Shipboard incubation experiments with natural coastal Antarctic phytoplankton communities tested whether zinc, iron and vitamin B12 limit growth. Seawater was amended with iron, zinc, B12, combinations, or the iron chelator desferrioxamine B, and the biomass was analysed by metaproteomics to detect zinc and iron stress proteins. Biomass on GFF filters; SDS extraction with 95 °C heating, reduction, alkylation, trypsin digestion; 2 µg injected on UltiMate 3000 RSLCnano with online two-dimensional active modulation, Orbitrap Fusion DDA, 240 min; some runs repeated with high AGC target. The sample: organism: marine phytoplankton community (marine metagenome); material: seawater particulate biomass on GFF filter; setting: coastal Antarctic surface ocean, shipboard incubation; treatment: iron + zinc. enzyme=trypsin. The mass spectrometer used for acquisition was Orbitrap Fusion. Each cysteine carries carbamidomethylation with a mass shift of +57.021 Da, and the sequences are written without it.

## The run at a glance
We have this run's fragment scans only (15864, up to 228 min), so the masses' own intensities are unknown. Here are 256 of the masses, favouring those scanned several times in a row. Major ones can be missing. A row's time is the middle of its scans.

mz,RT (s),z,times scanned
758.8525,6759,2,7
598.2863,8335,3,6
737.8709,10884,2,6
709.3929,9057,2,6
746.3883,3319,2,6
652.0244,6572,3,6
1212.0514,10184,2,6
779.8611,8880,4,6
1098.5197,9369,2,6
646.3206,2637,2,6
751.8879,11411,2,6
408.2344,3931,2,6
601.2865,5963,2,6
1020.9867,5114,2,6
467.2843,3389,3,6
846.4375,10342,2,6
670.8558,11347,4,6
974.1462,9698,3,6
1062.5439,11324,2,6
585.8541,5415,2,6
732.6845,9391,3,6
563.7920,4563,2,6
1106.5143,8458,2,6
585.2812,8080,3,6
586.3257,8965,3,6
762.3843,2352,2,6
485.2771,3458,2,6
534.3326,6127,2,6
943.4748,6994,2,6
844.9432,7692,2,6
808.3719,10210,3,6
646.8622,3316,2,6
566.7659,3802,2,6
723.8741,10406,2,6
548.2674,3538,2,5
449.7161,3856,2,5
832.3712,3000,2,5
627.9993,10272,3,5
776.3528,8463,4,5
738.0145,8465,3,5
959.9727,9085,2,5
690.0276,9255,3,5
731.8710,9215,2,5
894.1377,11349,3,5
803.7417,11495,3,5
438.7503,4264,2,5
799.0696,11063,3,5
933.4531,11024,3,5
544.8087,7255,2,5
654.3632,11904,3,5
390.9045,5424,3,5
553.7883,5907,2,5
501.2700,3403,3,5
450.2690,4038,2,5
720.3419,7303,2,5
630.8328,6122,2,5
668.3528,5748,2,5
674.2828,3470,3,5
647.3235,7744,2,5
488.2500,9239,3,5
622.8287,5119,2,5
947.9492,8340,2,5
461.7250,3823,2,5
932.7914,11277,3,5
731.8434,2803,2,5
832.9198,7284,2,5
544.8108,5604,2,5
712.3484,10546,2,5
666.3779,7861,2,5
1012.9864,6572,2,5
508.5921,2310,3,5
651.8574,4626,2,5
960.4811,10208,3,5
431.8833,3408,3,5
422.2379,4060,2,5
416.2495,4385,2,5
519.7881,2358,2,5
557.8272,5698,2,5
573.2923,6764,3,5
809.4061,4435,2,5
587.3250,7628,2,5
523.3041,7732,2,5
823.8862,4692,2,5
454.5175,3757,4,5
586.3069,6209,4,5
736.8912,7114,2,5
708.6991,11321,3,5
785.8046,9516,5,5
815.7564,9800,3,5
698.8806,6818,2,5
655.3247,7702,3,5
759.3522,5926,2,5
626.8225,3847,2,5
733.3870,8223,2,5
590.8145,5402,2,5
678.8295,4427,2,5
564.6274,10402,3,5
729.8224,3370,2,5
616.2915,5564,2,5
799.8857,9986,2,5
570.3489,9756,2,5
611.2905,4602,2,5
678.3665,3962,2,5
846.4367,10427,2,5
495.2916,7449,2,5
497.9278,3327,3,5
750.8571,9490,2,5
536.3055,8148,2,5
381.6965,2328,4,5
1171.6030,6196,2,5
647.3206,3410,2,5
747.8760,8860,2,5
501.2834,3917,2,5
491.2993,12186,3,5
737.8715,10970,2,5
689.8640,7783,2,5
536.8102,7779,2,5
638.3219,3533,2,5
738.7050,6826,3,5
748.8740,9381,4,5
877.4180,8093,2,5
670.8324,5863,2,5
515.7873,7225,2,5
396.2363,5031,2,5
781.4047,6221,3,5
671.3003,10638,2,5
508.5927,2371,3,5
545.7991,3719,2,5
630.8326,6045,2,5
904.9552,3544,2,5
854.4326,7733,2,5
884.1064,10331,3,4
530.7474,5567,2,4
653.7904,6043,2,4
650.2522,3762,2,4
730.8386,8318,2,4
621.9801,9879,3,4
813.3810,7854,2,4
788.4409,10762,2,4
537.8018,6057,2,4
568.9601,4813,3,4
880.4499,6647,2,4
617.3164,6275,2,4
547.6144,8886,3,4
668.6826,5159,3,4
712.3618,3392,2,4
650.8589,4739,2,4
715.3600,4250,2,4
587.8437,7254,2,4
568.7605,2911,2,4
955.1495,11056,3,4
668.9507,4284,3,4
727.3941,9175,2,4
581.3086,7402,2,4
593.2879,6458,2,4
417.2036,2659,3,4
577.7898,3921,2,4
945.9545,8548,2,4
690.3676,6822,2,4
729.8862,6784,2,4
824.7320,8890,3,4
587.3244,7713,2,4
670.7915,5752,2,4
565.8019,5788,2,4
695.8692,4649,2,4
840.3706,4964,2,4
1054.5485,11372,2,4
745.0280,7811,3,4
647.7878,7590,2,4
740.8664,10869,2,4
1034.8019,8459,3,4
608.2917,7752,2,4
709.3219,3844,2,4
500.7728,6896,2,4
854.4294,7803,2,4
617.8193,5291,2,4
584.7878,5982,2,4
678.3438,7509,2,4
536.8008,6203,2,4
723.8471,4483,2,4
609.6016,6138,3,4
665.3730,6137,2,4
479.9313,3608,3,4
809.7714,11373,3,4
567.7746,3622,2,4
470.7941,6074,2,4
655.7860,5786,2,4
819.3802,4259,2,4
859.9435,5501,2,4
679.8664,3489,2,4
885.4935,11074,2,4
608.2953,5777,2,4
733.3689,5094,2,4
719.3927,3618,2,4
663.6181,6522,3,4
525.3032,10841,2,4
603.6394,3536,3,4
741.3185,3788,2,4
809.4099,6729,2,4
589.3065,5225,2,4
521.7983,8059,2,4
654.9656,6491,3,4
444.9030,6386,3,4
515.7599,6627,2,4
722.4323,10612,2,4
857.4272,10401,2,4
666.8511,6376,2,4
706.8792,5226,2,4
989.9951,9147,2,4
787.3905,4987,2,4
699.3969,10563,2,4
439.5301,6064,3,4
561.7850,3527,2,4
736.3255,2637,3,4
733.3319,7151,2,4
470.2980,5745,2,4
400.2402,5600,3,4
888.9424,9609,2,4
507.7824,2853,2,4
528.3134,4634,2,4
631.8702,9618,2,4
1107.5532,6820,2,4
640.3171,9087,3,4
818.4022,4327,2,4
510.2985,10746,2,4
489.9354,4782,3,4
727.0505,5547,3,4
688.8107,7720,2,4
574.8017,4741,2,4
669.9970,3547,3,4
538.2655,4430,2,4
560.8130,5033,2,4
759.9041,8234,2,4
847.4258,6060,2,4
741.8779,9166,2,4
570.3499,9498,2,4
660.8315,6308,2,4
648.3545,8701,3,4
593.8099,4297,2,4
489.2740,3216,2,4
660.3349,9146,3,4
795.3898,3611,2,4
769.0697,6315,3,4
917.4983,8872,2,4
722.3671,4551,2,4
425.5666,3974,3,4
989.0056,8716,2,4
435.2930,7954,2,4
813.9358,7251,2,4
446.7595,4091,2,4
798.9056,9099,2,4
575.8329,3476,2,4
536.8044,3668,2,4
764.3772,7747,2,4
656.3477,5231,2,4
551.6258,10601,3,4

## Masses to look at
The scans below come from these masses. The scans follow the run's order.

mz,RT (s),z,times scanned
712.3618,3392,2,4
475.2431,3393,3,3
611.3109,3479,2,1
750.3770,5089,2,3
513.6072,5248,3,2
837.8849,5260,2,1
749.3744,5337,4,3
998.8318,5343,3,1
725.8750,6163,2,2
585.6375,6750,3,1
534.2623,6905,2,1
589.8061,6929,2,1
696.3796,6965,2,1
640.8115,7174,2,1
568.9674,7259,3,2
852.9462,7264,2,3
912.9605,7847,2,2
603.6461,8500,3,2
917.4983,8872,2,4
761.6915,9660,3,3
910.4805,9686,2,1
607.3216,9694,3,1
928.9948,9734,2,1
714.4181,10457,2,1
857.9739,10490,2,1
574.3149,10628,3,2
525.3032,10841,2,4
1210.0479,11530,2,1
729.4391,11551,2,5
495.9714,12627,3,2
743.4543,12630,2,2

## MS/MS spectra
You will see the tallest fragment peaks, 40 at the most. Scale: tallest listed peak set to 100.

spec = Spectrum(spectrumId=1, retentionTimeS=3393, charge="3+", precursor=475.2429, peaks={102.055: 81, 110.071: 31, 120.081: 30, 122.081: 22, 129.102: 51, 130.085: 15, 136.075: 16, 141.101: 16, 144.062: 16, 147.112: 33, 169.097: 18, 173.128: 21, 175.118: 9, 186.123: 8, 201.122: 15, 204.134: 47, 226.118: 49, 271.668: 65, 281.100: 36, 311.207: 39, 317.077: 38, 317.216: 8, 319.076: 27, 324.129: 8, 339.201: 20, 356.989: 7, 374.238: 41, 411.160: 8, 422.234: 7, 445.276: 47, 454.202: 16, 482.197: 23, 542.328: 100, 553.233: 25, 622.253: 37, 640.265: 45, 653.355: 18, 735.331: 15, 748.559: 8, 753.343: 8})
Marked peaks:
542.328,y(6)
102.055,immonium E
271.668,y(6)++
129.102,y(1)-H2O
226.118,internal PAG
445.276,y(5)
204.134,y(2)
640.265,b(7)
374.238,y(4)
622.253,b(7)-H2O
147.112,y(1)
110.071,immonium H
553.233,b(6)
482.197,b(5)
173.128,internal SL-CO
339.201,internal PAGL
169.097,internal PA
653.355,y(7)-H2O
141.101,internal PA-CO
454.202,a(5)
735.331,b(8)-H2O
201.122,internal SL
130.085,y(1)-NH3
411.160,b(4)
753.343,b(8)
186.123,y(2)-H2O
317.216,y(3)
324.129,internal DHA
Matches:
1) GTDHAASLEPAGLGK, secure, 99%

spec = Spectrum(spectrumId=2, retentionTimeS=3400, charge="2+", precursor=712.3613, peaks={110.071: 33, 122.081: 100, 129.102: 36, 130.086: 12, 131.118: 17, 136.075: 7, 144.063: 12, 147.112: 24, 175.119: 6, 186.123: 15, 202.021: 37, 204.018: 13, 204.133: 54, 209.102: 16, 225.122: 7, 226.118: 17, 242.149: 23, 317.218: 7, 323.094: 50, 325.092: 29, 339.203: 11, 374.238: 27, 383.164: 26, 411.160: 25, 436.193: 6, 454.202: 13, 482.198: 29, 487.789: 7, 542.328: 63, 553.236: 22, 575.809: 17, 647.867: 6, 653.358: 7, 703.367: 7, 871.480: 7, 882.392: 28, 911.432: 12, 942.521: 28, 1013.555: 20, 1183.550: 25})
The same neutral mass as scan 1, at another charge and at about the same time. Recurring here: that scan's b(4), b(5), b(6), y(1), y(2), y(3), y(4) and y(6).
Marked peaks:
542.328,y(6)
204.133,y(2)
129.102,y(1)-H2O
110.071,immonium H
482.198,b(5)
882.392,b(9)
942.521,y(10)
374.238,y(4)
383.164,a(4)
411.160,b(4)
147.112,y(1)
242.149,internal AGL
553.236,b(6)
1013.555,y(11)
575.809,y(12)++
226.118,internal PAG
209.102,internal HA
186.123,y(2)-H2O
454.202,a(5)
130.086,y(1)-NH3
339.203,internal PAGL
871.480,y(9)
317.218,y(3)
653.358,y(7)-H2O
Matches:
1) GTDHAASLEPAGLGK, secure, 99%

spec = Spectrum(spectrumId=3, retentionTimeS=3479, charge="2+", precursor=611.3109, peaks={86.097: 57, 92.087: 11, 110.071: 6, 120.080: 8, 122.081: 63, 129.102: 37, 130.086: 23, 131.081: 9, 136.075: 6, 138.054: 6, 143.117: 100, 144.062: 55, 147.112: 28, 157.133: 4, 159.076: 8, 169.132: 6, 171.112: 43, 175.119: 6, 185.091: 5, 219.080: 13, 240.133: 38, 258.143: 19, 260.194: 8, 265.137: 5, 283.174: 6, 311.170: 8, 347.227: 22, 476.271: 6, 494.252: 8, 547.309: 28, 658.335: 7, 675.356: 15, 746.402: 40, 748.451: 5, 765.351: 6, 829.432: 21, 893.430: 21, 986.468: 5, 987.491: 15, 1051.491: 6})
Marked peaks:
143.117,a(2)
86.097,immonium L/I
171.112,b(2)
746.402,y(7)
240.133,b(3)-H2O
129.102,y(1)-H2O
547.309,y(5)
147.112,y(1)
130.086,y(1)-NH3
347.227,y(3)
893.430,y(8)
829.432,y(8)-CH4SO
258.143,b(3)
675.356,y(6)
219.080,internal AM[+15.9949]
131.081,internal SA-CO
260.194,y(2)
159.076,internal SA
311.170,b(4)-H2O
658.335,y(6)-NH3
1051.491,y(10)
476.271,y(4)
Matches:
1) GLSAM[+15.9949]AQAESLK, secure, 99%

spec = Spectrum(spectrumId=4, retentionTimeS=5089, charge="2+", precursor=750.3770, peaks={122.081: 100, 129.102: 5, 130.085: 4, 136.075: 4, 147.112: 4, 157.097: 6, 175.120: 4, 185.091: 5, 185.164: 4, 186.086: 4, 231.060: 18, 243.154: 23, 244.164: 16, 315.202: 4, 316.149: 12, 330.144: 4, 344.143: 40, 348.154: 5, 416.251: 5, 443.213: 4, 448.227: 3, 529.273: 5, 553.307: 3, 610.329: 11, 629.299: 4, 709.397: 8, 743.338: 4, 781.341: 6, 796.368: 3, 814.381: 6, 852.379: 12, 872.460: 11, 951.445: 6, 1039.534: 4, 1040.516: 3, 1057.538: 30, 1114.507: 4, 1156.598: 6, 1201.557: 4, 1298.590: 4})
Marked peaks:
344.143,b(3)
1057.538,y(10)
231.060,b(2)
244.164,y(2)
316.149,a(3)
610.329,y(6)
872.460,y(8)
709.397,y(7)
1156.598,y(11)
157.097,internal VG
129.102,y(1)-H2O
529.273,y(10)++
416.251,y(4)
136.075,immonium Y
186.086,internal GQ
130.085,y(1)-NH3
443.213,b(4)
147.112,y(1)
315.202,y(3)
1039.534,y(10)-H2O
553.307,y(5)
1040.516,y(10)-NH3
Matches:
1) DDLVGQYVGHTAPK, secure, 99%

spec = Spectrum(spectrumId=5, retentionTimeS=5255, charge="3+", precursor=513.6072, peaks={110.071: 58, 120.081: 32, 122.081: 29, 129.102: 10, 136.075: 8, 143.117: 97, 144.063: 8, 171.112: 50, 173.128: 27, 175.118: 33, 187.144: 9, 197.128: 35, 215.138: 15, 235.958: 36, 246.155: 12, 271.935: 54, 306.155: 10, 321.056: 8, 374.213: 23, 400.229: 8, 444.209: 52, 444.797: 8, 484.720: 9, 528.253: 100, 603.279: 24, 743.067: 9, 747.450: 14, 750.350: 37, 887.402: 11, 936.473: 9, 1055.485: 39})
Marked peaks:
528.253,y(9)++
143.117,a(2)
110.071,immonium H
444.209,y(7)++
171.112,b(2)
1055.485,y(9)
750.350,y(6)
197.128,internal VP
175.118,y(1)
120.081,immonium F
603.279,y(5)
374.213,y(3)
215.138,internal IT
887.402,y(7)
306.155,internal PAH
187.144,internal IT-CO
Matches:
1) AVITVPAHFNDAQR, secure, 99%

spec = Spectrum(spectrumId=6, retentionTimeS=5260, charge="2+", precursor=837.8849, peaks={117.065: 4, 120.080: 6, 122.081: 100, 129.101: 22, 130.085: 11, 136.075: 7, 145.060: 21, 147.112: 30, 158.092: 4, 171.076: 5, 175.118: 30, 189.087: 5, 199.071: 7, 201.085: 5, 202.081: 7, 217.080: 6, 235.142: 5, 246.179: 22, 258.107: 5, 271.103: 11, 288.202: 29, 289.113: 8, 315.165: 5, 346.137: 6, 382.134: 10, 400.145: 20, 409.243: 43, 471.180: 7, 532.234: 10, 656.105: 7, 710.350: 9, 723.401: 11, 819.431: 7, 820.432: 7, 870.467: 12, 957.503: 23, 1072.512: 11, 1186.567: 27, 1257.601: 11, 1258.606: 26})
Marked peaks:
409.243,y(3)
147.112,y(1)
1186.567,y(10)
957.503,y(8)
129.101,y(1)-H2O
246.179,y(2)
145.060,b(2)
400.145,b(5)-H2O
870.467,y(7)
1257.601,y(11)
271.103,b(4)-H2O
723.401,y(6)
130.085,y(1)-NH3
289.113,b(4)
199.071,internal SE-H2O
202.081,b(3)
471.180,b(6)-H2O
136.075,immonium Y
120.080,immonium F
217.080,internal SE
189.087,internal SE-CO
315.165,internal TNV
201.085,internal EA
117.065,a(2)
Matches:
1) SGGSEANDSFTNVYVK, secure, 99%

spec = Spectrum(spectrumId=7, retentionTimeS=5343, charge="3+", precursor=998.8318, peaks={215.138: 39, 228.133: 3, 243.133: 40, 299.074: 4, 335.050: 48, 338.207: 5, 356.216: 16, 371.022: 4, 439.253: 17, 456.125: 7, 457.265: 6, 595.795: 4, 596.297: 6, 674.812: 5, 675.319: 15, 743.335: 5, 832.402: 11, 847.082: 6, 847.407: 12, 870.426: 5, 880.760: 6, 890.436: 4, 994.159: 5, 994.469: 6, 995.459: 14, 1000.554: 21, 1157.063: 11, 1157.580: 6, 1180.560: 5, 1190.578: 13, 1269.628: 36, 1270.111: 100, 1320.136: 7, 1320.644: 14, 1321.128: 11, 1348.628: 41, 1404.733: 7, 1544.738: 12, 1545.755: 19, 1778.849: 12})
Marked peaks:
1348.628,y(13)
243.133,b(2)
215.138,a(2)
1269.628,y(23)++
439.253,b(4)-H2O
356.216,b(3)
1320.644,y(24)++ isotope
995.459,y(9)
1544.738,y(15)
1778.849,y(17)
832.402,y(8)
1320.136,y(24)++
457.265,b(4)
1180.560,y(11)
338.207,b(3)-H2O
674.812,y(13)++
Matches:
1) ELLTPEQYNKPHPVPANAYGATYGAHR, probable, 90%

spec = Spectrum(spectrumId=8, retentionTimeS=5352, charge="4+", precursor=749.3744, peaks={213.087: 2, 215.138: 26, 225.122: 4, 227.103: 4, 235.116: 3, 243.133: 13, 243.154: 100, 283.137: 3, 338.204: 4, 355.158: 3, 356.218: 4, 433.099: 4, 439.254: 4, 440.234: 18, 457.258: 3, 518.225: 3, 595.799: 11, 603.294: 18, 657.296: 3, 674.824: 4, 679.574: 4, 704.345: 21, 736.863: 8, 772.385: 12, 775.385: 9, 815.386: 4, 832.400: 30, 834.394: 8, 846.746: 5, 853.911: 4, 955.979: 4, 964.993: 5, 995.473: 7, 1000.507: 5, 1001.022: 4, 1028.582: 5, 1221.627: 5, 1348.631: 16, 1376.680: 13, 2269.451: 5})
Same neutral mass as scan 7, in a different charge state and at about the same time. Recurring here: that scan's b(2), b(3), b(4), y(8), y(9), y(13) and y(13)++.
Marked peaks:
832.400,y(8)
215.138,a(2)
704.345,y(6)
603.294,y(5)
440.234,y(4)
1348.631,y(13)
243.133,b(2)
1376.680,y(25)++
775.385,y(7)
995.473,y(9)
1000.507,b(18)++
846.746,y(23)+++
964.993,b(17)++
674.824,y(13)++
356.218,b(3)
338.204,b(3)-H2O
955.979,b(17)-H2O++
227.103,internal PE
439.254,b(4)-H2O
815.386,y(8)-NH3
225.122,b(2)-H2O
355.158,internal PEQ
283.137,internal PAN
518.225,internal PEQY
457.258,b(4)
235.116,internal PH
Matches:
1) ELLTPEQYNKPHPVPANAYGATYGAHR, probable, 90%

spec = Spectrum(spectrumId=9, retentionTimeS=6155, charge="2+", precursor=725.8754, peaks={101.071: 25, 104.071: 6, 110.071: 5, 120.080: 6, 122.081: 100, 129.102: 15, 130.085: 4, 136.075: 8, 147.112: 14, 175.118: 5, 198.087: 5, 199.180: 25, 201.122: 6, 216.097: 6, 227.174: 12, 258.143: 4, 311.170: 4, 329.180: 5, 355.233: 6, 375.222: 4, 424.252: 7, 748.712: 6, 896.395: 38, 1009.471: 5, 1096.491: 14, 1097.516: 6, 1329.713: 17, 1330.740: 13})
Marked peaks: nothing assigned
Matches: unassigned

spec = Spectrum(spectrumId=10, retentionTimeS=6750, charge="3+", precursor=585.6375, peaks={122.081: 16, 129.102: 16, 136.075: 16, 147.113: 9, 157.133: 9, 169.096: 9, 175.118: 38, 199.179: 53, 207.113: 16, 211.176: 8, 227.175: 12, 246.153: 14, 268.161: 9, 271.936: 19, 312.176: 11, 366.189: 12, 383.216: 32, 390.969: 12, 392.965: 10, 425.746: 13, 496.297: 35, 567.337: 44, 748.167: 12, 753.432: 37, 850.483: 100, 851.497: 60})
Marked peaks:
850.483,y(8)
199.179,a(2)
567.337,y(5)
175.118,y(1)
753.432,y(7)
496.297,y(4)
383.216,y(3)
246.153,y(2)
425.746,y(8)++
227.175,b(2)
366.189,y(3)-NH3
Matches:
1) LLQECNFPSVAIHAR, secure, 99%

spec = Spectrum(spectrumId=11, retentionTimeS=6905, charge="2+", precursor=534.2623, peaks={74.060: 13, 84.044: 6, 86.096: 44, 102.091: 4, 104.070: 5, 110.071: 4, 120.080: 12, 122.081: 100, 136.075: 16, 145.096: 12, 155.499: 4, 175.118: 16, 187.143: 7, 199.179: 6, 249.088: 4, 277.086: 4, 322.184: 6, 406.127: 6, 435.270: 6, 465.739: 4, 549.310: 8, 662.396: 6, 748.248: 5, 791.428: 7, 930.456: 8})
Marked peaks:
86.096,immonium L/I
175.118,y(1)
120.080,immonium F
549.310,y(4)
791.428,y(6)
84.044,immonium E-H2O
322.184,y(2)
435.270,y(3)
662.396,y(5)
406.127,b(3)
249.088,a(2)
277.086,b(2)
Matches:
1) M[+15.9949]EELNLFR, secure, 99%

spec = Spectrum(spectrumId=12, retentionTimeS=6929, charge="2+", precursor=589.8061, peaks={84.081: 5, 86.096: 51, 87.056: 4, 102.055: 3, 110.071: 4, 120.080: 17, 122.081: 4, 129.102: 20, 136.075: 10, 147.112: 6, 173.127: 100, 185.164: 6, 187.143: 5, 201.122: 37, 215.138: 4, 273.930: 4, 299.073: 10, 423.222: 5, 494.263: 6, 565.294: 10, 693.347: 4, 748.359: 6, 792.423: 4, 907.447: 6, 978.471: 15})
Marked peaks:
173.127,a(2)
86.096,immonium L/I
201.122,b(2)
129.102,y(1)-H2O
120.080,immonium F
978.471,y(9)
565.294,y(5)
147.112,y(1)
494.263,y(4)
907.447,y(8)
423.222,y(3)
84.081,immonium K-NH3
792.423,y(7)
693.347,y(6)
102.055,immonium E
Matches:
1) SLADVQAAFEK, secure, 99%

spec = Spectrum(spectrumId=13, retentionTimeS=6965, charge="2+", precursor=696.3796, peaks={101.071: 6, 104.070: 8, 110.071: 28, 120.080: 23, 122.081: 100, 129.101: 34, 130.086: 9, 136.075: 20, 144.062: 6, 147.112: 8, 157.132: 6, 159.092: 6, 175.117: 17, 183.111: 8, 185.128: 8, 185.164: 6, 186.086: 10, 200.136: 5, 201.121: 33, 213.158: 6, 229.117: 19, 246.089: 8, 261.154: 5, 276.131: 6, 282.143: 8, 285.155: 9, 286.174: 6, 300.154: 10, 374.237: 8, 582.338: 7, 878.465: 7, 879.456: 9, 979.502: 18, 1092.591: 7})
Marked peaks:
129.101,y(1)-H2O
201.121,a(2)
120.080,immonium F
229.117,b(2)
979.502,y(9)
300.154,b(3)
130.086,y(1)-NH3
285.155,internal GLN
374.237,y(3)
282.143,b(3)-H2O
147.112,y(1)
1092.591,y(10)
878.465,y(8)
286.174,internal ALT
101.071,immonium Q
261.154,y(2)
Matches:
1) EVALTATQFGLNK, secure, 98%

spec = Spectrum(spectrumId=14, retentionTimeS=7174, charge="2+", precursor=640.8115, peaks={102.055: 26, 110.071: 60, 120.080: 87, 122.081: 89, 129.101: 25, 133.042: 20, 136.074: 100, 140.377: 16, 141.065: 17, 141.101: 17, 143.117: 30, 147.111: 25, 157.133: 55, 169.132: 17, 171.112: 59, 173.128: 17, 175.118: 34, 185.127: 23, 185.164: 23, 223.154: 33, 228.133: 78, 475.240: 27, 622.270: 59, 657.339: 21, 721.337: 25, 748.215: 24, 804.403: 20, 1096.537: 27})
Marked peaks:
120.080,immonium F
228.133,b(3)
622.270,y(5)
171.112,b(2)
175.118,y(1)
143.117,a(2)
475.240,y(4)
721.337,y(6)
657.339,y(6)-CH4SO
Matches:
1) LGGANFVM[+15.9949]WGGR, secure, 99%

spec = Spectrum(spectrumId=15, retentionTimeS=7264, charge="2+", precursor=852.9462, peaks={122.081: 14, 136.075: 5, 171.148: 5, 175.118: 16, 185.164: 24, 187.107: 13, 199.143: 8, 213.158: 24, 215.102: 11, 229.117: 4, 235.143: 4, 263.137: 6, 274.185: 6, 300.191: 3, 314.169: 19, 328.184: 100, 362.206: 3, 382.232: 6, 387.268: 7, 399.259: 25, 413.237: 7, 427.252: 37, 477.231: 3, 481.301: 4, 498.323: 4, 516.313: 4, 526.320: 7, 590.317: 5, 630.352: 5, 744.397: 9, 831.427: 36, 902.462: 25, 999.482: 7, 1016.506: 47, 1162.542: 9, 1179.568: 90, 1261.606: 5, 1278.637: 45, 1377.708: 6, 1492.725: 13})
Marked peaks:
328.184,b(3)
1179.568,y(10)
1016.506,y(9)
1278.637,y(11)
427.252,b(4)
831.427,y(7)
399.259,a(4)
902.462,y(8)
213.158,b(2)
185.164,a(2)
314.169,internal DVV
175.118,y(1)
1492.725,y(13)
187.107,internal DV-CO
215.102,internal DV
1162.542,y(10)-NH3
744.397,y(6)
199.143,internal VV
387.268,y(3)
526.320,b(5)
999.482,y(9)-NH3
274.185,y(2)
1377.708,y(12)
263.137,internal VY
136.075,immonium Y
630.352,y(5)
171.148,internal VV-CO
1261.606,y(11)-NH3
516.313,y(4)
229.117,internal LD
498.323,a(5)
235.143,internal VY-CO
477.231,internal DVVY
362.206,internal VVY
300.191,a(3)
Matches:
1) VLDVVYNASNNELVR, secure, 99%

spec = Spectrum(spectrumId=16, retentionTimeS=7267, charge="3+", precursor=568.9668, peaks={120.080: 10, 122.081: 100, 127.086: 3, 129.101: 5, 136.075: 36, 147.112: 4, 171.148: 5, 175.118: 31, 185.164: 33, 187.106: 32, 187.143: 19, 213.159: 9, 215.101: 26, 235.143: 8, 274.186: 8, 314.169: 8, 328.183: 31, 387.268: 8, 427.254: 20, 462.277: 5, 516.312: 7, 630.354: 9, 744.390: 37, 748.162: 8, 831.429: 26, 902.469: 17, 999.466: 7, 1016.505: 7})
The same neutral mass as scan 15, at another charge and at about the same time. Recurring here: that scan's y(2), y(3), y(4), y(5), y(6), y(7), y(8) and y(9).
Marked peaks:
744.390,y(6)
136.075,immonium Y
185.164,a(2)
187.106,internal DV-CO
328.183,b(3)
175.118,y(1)
215.101,internal DV
831.429,y(7)
427.254,b(4)
902.469,y(8)
630.354,y(5)
213.159,b(2)
274.186,y(2)
314.169,internal DVV
387.268,y(3)
1016.505,y(9)
516.312,y(4)
Matches:
1) VLDVVYNASNNELVR, secure, 99%

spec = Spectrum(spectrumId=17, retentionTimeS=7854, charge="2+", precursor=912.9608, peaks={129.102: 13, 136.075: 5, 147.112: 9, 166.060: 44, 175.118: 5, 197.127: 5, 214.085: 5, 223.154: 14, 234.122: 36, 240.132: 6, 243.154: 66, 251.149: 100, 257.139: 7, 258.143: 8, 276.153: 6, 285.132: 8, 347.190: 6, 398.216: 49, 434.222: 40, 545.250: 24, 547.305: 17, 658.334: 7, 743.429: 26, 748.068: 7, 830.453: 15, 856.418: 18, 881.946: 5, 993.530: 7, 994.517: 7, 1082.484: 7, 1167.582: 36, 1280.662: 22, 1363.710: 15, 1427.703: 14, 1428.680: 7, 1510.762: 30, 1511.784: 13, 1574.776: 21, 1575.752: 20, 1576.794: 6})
Marked peaks:
251.149,b(2)
398.216,b(3)
434.222,y(4)
1167.582,y(11)
1510.762,y(14)-CH4SO
743.429,y(7)
545.250,b(4)
1280.662,y(12)
1574.776,y(14)
856.418,y(15)++
547.305,y(5)
830.453,y(8)
1363.710,y(13)-CH4SO
1427.703,y(13)
223.154,a(2)
129.102,y(1)-H2O
147.112,y(1)
285.132,internal HF
258.143,y(2)-H2O
658.334,b(5)
1082.484,b(9)
993.530,y(9)
257.139,internal HF-CO
347.190,y(3)
276.153,y(2)
197.127,internal PV
136.075,immonium Y
Matches:
1) IHFM[+15.9949]LSSYSPVISAEK, secure, 99%

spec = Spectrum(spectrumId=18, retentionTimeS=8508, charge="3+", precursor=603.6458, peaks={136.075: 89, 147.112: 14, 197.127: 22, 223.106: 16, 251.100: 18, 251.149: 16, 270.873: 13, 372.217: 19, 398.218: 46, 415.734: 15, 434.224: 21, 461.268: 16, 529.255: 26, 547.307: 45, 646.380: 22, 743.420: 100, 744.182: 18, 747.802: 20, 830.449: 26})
Relative to scan 17, the neutral mass is about 15.99 Da lighter. The peaks in common include scan 17's b(2), b(3), y(1), y(4), y(5), y(7) and y(8). Shifted by that mass: that scan's b(4) to 529.255.
Marked peaks:
743.420,y(7)
136.075,immonium Y
398.218,b(3)
547.307,y(5)
830.449,y(8)
529.255,b(4)
646.380,y(6)
197.127,internal PV
434.224,y(4)
372.217,y(7)++
251.100,internal SY
223.106,internal SY-CO
251.149,b(2)
415.734,y(8)++
147.112,y(1)
Matches:
1) IHFMLSSYSPVISAEK, secure, 99%

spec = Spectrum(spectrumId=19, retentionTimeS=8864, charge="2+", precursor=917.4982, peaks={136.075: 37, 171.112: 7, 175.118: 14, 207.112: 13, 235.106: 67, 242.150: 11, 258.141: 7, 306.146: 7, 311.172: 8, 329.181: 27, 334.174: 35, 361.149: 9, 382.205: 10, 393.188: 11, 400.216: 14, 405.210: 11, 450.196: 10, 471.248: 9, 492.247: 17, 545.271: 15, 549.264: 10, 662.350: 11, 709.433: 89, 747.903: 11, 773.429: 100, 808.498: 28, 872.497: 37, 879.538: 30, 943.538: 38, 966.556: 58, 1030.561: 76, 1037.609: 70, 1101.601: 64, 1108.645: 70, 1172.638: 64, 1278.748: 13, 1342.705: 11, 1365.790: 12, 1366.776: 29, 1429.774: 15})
Marked peaks:
773.429,y(7)
709.433,y(7)-CH4SO
1030.561,y(10)
1037.609,y(11)-CH4SO
1108.645,y(12)-CH4SO
235.106,b(2)
1172.638,y(12)
1101.601,y(11)
943.538,y(9)
872.497,y(8)
136.075,immonium Y
334.174,b(3)
879.538,y(9)-CH4SO
808.498,y(8)-CH4SO
329.181,internal AVAS
492.247,b(5)
1429.774,y(15)
175.118,y(1)
1278.748,y(14)-CH4SO
207.112,a(2)
662.350,b(7)
242.150,internal AVA
405.210,b(4)
393.188,y(3)
549.264,b(6)
258.141,internal VAS
171.112,internal AV
Matches:
1) YAVASGLAASAVPALVM[+15.9949]AR, secure, 99%

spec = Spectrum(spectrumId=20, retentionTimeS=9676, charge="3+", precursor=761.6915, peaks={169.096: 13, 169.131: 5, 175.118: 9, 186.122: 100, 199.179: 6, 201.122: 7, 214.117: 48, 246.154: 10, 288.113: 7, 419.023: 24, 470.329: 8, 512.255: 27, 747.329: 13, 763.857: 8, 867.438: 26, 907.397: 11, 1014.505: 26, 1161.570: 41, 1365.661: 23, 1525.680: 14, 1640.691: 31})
Marked peaks:
186.122,a(2)
214.117,b(2)
1161.570,y(9)
512.255,y(4)
1014.505,y(8)
867.438,y(7)
1365.661,y(11)
1525.680,y(12)
246.154,y(2)
175.118,y(1)
Matches:
1) NVSGITADCGFFFNLQHEAR, probable, 90%

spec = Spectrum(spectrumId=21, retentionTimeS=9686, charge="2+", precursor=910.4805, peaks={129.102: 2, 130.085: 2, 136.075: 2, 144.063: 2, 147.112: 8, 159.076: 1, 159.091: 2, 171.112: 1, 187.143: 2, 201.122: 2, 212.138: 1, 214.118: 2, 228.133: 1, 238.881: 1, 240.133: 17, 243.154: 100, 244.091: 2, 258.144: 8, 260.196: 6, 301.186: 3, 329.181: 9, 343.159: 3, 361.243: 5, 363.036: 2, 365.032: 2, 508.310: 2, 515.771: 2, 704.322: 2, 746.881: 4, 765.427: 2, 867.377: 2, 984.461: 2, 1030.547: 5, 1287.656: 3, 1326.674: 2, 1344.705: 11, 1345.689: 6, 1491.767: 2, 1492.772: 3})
Marked peaks:
240.133,b(3)-H2O
1344.705,y(12)
329.181,b(4)
258.144,b(3)
147.112,y(1)
260.196,y(2)
361.243,y(3)
1030.547,y(8)
1492.772,y(13) isotope
301.186,a(4)
1491.767,y(13)
129.102,y(1)-H2O
508.310,y(4)
130.085,y(1)-NH3
765.427,y(6)
515.771,y(8)++
159.091,immonium W
159.076,b(2)
Matches:
1) GTVAFGSGLHQWAFTLK, secure, 99%

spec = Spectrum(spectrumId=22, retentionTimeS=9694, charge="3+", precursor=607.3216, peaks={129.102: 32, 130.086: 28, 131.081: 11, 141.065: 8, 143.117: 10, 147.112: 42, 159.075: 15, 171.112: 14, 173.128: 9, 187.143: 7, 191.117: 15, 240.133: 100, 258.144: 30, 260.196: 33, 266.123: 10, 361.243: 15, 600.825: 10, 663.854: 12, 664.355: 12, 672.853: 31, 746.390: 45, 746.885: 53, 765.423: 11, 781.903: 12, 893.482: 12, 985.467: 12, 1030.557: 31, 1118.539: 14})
Same neutral mass as scan 21, in a different charge state and at about the same time. Recurring here: scan 21's b(2), b(3), y(1), y(2), y(3), y(6) and y(8).
Marked peaks:
240.133,b(3)-H2O
746.885,y(13)++ isotope
746.390,y(13)++
147.112,y(1)
260.196,y(2)
129.102,y(1)-H2O
1030.557,y(8)
672.853,y(12)++
258.144,b(3)
130.086,y(1)-NH3
361.243,y(3)
159.075,b(2)
171.112,internal VA
664.355,y(12)-H2O++ isotope
781.903,y(14)++
663.854,y(12)-H2O++
893.482,y(7)
131.081,a(2)
765.423,y(6)
600.825,y(10)++
143.117,internal VA-CO
266.123,internal HQ
141.065,b(2)-H2O
Matches:
1) GTVAFGSGLHQWAFTLK, secure, 99%

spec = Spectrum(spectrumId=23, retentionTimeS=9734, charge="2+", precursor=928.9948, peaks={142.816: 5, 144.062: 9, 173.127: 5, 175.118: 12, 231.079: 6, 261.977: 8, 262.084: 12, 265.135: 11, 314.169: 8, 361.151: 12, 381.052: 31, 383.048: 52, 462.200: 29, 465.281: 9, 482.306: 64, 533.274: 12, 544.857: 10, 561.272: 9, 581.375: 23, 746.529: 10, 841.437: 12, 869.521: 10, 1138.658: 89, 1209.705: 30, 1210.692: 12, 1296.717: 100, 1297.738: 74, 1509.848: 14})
Marked peaks:
1296.717,y(12)
1138.658,y(10)
482.306,y(4)
1209.705,y(11)
462.200,b(4)
581.375,y(5)
1509.848,y(14)
262.084,internal M[+15.9949]N
175.118,y(1)
361.151,internal M[+15.9949]NV
533.274,a(5)
561.272,b(5)
465.281,y(4)-NH3
314.169,internal LAE
173.127,a(2)
Matches:
1) VTM[+15.9949]NVSAPFLAEVPPLR, secure, 99%

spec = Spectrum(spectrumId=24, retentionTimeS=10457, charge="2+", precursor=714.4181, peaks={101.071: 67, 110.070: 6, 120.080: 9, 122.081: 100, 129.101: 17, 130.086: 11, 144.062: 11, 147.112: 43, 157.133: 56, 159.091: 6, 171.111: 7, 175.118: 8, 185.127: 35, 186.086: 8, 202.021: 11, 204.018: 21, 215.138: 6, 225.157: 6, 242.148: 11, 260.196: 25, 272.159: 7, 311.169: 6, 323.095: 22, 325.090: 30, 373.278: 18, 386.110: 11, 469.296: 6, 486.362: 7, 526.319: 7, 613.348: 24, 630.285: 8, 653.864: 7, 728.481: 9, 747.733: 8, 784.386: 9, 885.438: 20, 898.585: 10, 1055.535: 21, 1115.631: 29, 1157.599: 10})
Marked peaks:
101.071,immonium Q
157.133,a(2)
147.112,y(1)
185.127,b(2)
1115.631,y(10)
260.196,y(2)
613.348,y(11)-H2O++
1055.535,b(10)
373.278,y(3)
129.101,y(1)-H2O
130.086,y(1)-NH3
898.585,y(8)
728.481,y(6)
486.362,y(4)
469.296,internal LEIL
Matches:
1) ALQGCGLEILLIK, secure, 99%

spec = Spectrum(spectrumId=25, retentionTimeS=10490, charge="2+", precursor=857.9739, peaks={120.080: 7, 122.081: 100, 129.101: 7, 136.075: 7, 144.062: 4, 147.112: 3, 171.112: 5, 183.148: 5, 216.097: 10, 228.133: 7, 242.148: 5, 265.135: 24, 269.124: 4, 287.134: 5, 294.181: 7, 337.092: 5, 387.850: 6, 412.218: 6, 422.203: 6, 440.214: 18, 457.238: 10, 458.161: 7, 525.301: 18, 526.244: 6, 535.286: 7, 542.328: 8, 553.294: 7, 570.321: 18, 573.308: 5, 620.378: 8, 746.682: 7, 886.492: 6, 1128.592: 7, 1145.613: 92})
Marked peaks:
1145.613,y(10)
440.214,b(5)-NH3
570.321,b(6)
216.097,internal NT
457.238,b(5)
542.328,a(6)
620.378,y(5)
228.133,internal NI
120.080,immonium F
129.101,y(1)-H2O
553.294,b(6)-NH3
294.181,y(2)
1128.592,y(10)-NH3
526.244,internal PGIEE
573.308,y(10)++
171.112,b(2)
242.148,b(3)
287.134,internal ANT
269.124,internal ANT-H2O
147.112,y(1)
Matches:
1) LGANTIPGIEEVNIFK, uncertain, 40%
2) something else, uncertain, 60%

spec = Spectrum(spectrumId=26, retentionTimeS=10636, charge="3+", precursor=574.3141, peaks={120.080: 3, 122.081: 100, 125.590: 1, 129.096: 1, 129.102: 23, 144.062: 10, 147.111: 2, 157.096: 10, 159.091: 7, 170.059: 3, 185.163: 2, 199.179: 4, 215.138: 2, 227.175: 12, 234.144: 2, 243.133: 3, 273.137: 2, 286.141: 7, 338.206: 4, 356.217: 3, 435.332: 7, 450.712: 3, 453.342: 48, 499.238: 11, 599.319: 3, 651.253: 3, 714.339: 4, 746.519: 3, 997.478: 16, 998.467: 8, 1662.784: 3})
Marked peaks:
129.102,a(2)
997.478,y(8)
499.238,y(8)++
157.096,b(2)
159.091,immonium W
286.141,b(3)
714.339,y(6)
338.206,internal ELL-H2O
599.319,y(5)
356.217,internal ELL
651.253,internal PWDHD
450.712,y(7)++
234.144,y(2)
147.111,y(1)
Matches:
1) GVELLLVPWDHDISK, secure, 99%

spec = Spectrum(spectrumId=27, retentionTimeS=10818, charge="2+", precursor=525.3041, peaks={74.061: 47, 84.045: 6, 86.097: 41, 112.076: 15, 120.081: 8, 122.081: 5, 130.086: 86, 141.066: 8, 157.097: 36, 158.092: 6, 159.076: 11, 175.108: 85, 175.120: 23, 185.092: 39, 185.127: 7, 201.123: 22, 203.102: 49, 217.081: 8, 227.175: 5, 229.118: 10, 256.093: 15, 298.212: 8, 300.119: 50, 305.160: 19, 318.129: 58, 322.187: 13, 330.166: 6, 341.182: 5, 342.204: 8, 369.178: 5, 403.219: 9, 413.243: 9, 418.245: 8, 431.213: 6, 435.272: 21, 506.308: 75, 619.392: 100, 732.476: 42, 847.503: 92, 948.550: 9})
Marked peaks: nothing assigned
Matches: unidentified

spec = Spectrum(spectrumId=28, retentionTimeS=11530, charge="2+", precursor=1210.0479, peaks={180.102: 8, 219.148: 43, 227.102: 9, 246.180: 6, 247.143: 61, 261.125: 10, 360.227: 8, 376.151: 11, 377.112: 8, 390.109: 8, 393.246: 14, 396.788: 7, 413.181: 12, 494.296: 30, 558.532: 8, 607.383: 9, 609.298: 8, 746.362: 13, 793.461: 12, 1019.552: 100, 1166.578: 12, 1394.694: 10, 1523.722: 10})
Marked peaks:
1019.552,y(8)
247.143,b(2)
219.148,a(2)
494.296,y(4)
393.246,y(3)
413.181,internal PEW
793.461,y(6)
1166.578,y(9)
376.151,internal IM[+15.9949]D
1523.722,y(12)
1394.694,y(11)
261.125,internal IM[+15.9949]
227.102,internal PE
607.383,y(5)
377.112,internal M[+15.9949]DN
360.227,b(3)
390.109,internal DNC
246.180,y(2)
Matches:
1) VFIM[+15.9949]DNCEDLM[+15.9949]PEWLTFVK, secure, 99%

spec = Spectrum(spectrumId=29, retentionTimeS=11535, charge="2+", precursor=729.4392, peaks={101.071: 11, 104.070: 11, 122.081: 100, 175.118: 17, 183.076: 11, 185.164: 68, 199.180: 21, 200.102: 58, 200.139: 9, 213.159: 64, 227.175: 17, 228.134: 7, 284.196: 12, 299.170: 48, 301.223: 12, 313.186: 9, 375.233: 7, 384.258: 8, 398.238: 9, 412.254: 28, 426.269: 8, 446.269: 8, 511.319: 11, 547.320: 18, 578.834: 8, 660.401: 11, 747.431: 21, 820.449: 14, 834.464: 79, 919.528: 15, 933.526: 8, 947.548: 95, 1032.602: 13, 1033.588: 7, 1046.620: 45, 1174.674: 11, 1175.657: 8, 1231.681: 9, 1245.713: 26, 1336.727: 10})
Marked peaks:
947.548,y(9)
834.464,y(8)
185.164,a(2)
213.159,b(2)
200.102,internal AQ
299.170,internal VAQ
1046.620,y(10)
412.254,b(4)
1245.713,y(12)
747.431,y(7)
547.320,y(5)
175.118,y(1)
284.196,b(3)
1174.674,y(11)
511.319,b(5)
660.401,y(6)
101.071,immonium Q
398.238,internal VAQV
200.139,internal QV-CO
384.258,a(4)
446.269,y(4)
578.834,y(11)-H2O++
375.233,y(3)
228.134,internal QV
Matches:
1) LVAQVISSLTASLR, probable, 90%

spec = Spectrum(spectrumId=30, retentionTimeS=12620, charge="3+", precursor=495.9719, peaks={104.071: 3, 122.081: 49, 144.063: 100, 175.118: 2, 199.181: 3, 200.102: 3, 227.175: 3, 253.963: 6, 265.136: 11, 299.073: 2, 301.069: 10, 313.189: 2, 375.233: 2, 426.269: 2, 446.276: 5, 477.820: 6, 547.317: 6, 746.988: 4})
Marked peaks:
547.317,y(5)
199.181,a(2)
227.175,b(2)
175.118,y(1)
426.269,b(4)
375.233,y(3)
Matches:
1) LIAQIISSLTASLR, probable, 90%

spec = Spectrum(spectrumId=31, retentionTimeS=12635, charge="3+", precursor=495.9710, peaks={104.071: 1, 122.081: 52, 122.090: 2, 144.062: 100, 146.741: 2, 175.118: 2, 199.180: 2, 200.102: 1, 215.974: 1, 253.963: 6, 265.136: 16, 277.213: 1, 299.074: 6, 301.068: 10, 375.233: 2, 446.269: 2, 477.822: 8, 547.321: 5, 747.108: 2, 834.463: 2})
The same precursor as scan 30 and at about the same time. Recurring here: scan 30's y(1), y(3) and y(5).
Marked peaks:
547.321,y(5)
446.269,y(4)
199.180,a(2)
375.233,y(3)
834.463,y(8)
175.118,y(1)
Matches:
1) LIAQIISSLTASLR, probable, 90%

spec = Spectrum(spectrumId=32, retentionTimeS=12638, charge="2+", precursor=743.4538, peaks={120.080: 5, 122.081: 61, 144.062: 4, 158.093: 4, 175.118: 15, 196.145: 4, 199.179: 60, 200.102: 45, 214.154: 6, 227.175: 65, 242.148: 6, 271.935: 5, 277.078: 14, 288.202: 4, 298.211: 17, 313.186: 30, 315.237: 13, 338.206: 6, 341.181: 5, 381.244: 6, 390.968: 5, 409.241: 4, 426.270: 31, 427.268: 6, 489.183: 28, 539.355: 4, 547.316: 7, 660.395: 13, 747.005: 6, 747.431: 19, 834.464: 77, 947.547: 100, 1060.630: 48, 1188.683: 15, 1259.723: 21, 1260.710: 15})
The same neutral mass as scan 30, in a different charge state and at about the same time. Recurring here: scan 30's b(2), b(4), y(1) and y(5).
Marked peaks:
947.547,y(9)
834.464,y(8)
227.175,b(2)
199.179,a(2)
1060.630,y(10)
200.102,internal AQ
426.270,b(4)
313.186,internal IAQ
1259.723,y(12)
747.431,y(7)
298.211,b(3)
175.118,y(1)
1188.683,y(11)
660.395,y(6)
547.316,y(5)
214.154,internal QI-CO
242.148,internal QI
539.355,b(5)
288.202,y(2)
409.241,b(4)-NH3
158.093,y(1)-NH3
Matches:
1) LIAQIISSLTASLR, secure, 99%

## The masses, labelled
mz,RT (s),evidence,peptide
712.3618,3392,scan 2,GTDHAASLEPAGLGK
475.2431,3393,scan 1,GTDHAASLEPAGLGK
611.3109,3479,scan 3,GLSAM[+15.9949]AQAESLK
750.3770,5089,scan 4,DDLVGQYVGHTAPK
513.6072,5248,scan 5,AVITVPAHFNDAQR
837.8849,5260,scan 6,SGGSEANDSFTNVYVK
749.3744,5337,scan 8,ELLTPEQYNKPHPVPANAYGATYGAHR
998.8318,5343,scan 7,ELLTPEQYNKPHPVPANAYGATYGAHR
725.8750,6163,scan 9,no label
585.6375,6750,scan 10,LLQECNFPSVAIHAR
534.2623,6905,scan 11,M[+15.9949]EELNLFR
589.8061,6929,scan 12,SLADVQAAFEK
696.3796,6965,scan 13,EVALTATQFGLNK
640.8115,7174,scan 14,LGGANFVM[+15.9949]WGGR
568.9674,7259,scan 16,VLDVVYNASNNELVR
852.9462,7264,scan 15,VLDVVYNASNNELVR
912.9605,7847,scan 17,IHFM[+15.9949]LSSYSPVISAEK
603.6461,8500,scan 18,IHFMLSSYSPVISAEK
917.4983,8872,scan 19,YAVASGLAASAVPALVM[+15.9949]AR
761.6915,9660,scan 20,NVSGITADCGFFFNLQHEAR
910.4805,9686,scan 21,GTVAFGSGLHQWAFTLK
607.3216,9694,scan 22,GTVAFGSGLHQWAFTLK
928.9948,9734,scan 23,VTM[+15.9949]NVSAPFLAEVPPLR
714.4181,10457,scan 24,ALQGCGLEILLIK
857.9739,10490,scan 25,LGANTIPGIEEVNIFK (only a guess)
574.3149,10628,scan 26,GVELLLVPWDHDISK
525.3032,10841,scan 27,no label
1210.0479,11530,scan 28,VFIM[+15.9949]DNCEDLM[+15.9949]PEWLTFVK
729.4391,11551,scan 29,LVAQVISSLTASLR
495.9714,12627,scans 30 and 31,LIAQIISSLTASLR
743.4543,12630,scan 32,LIAQIISSLTASLR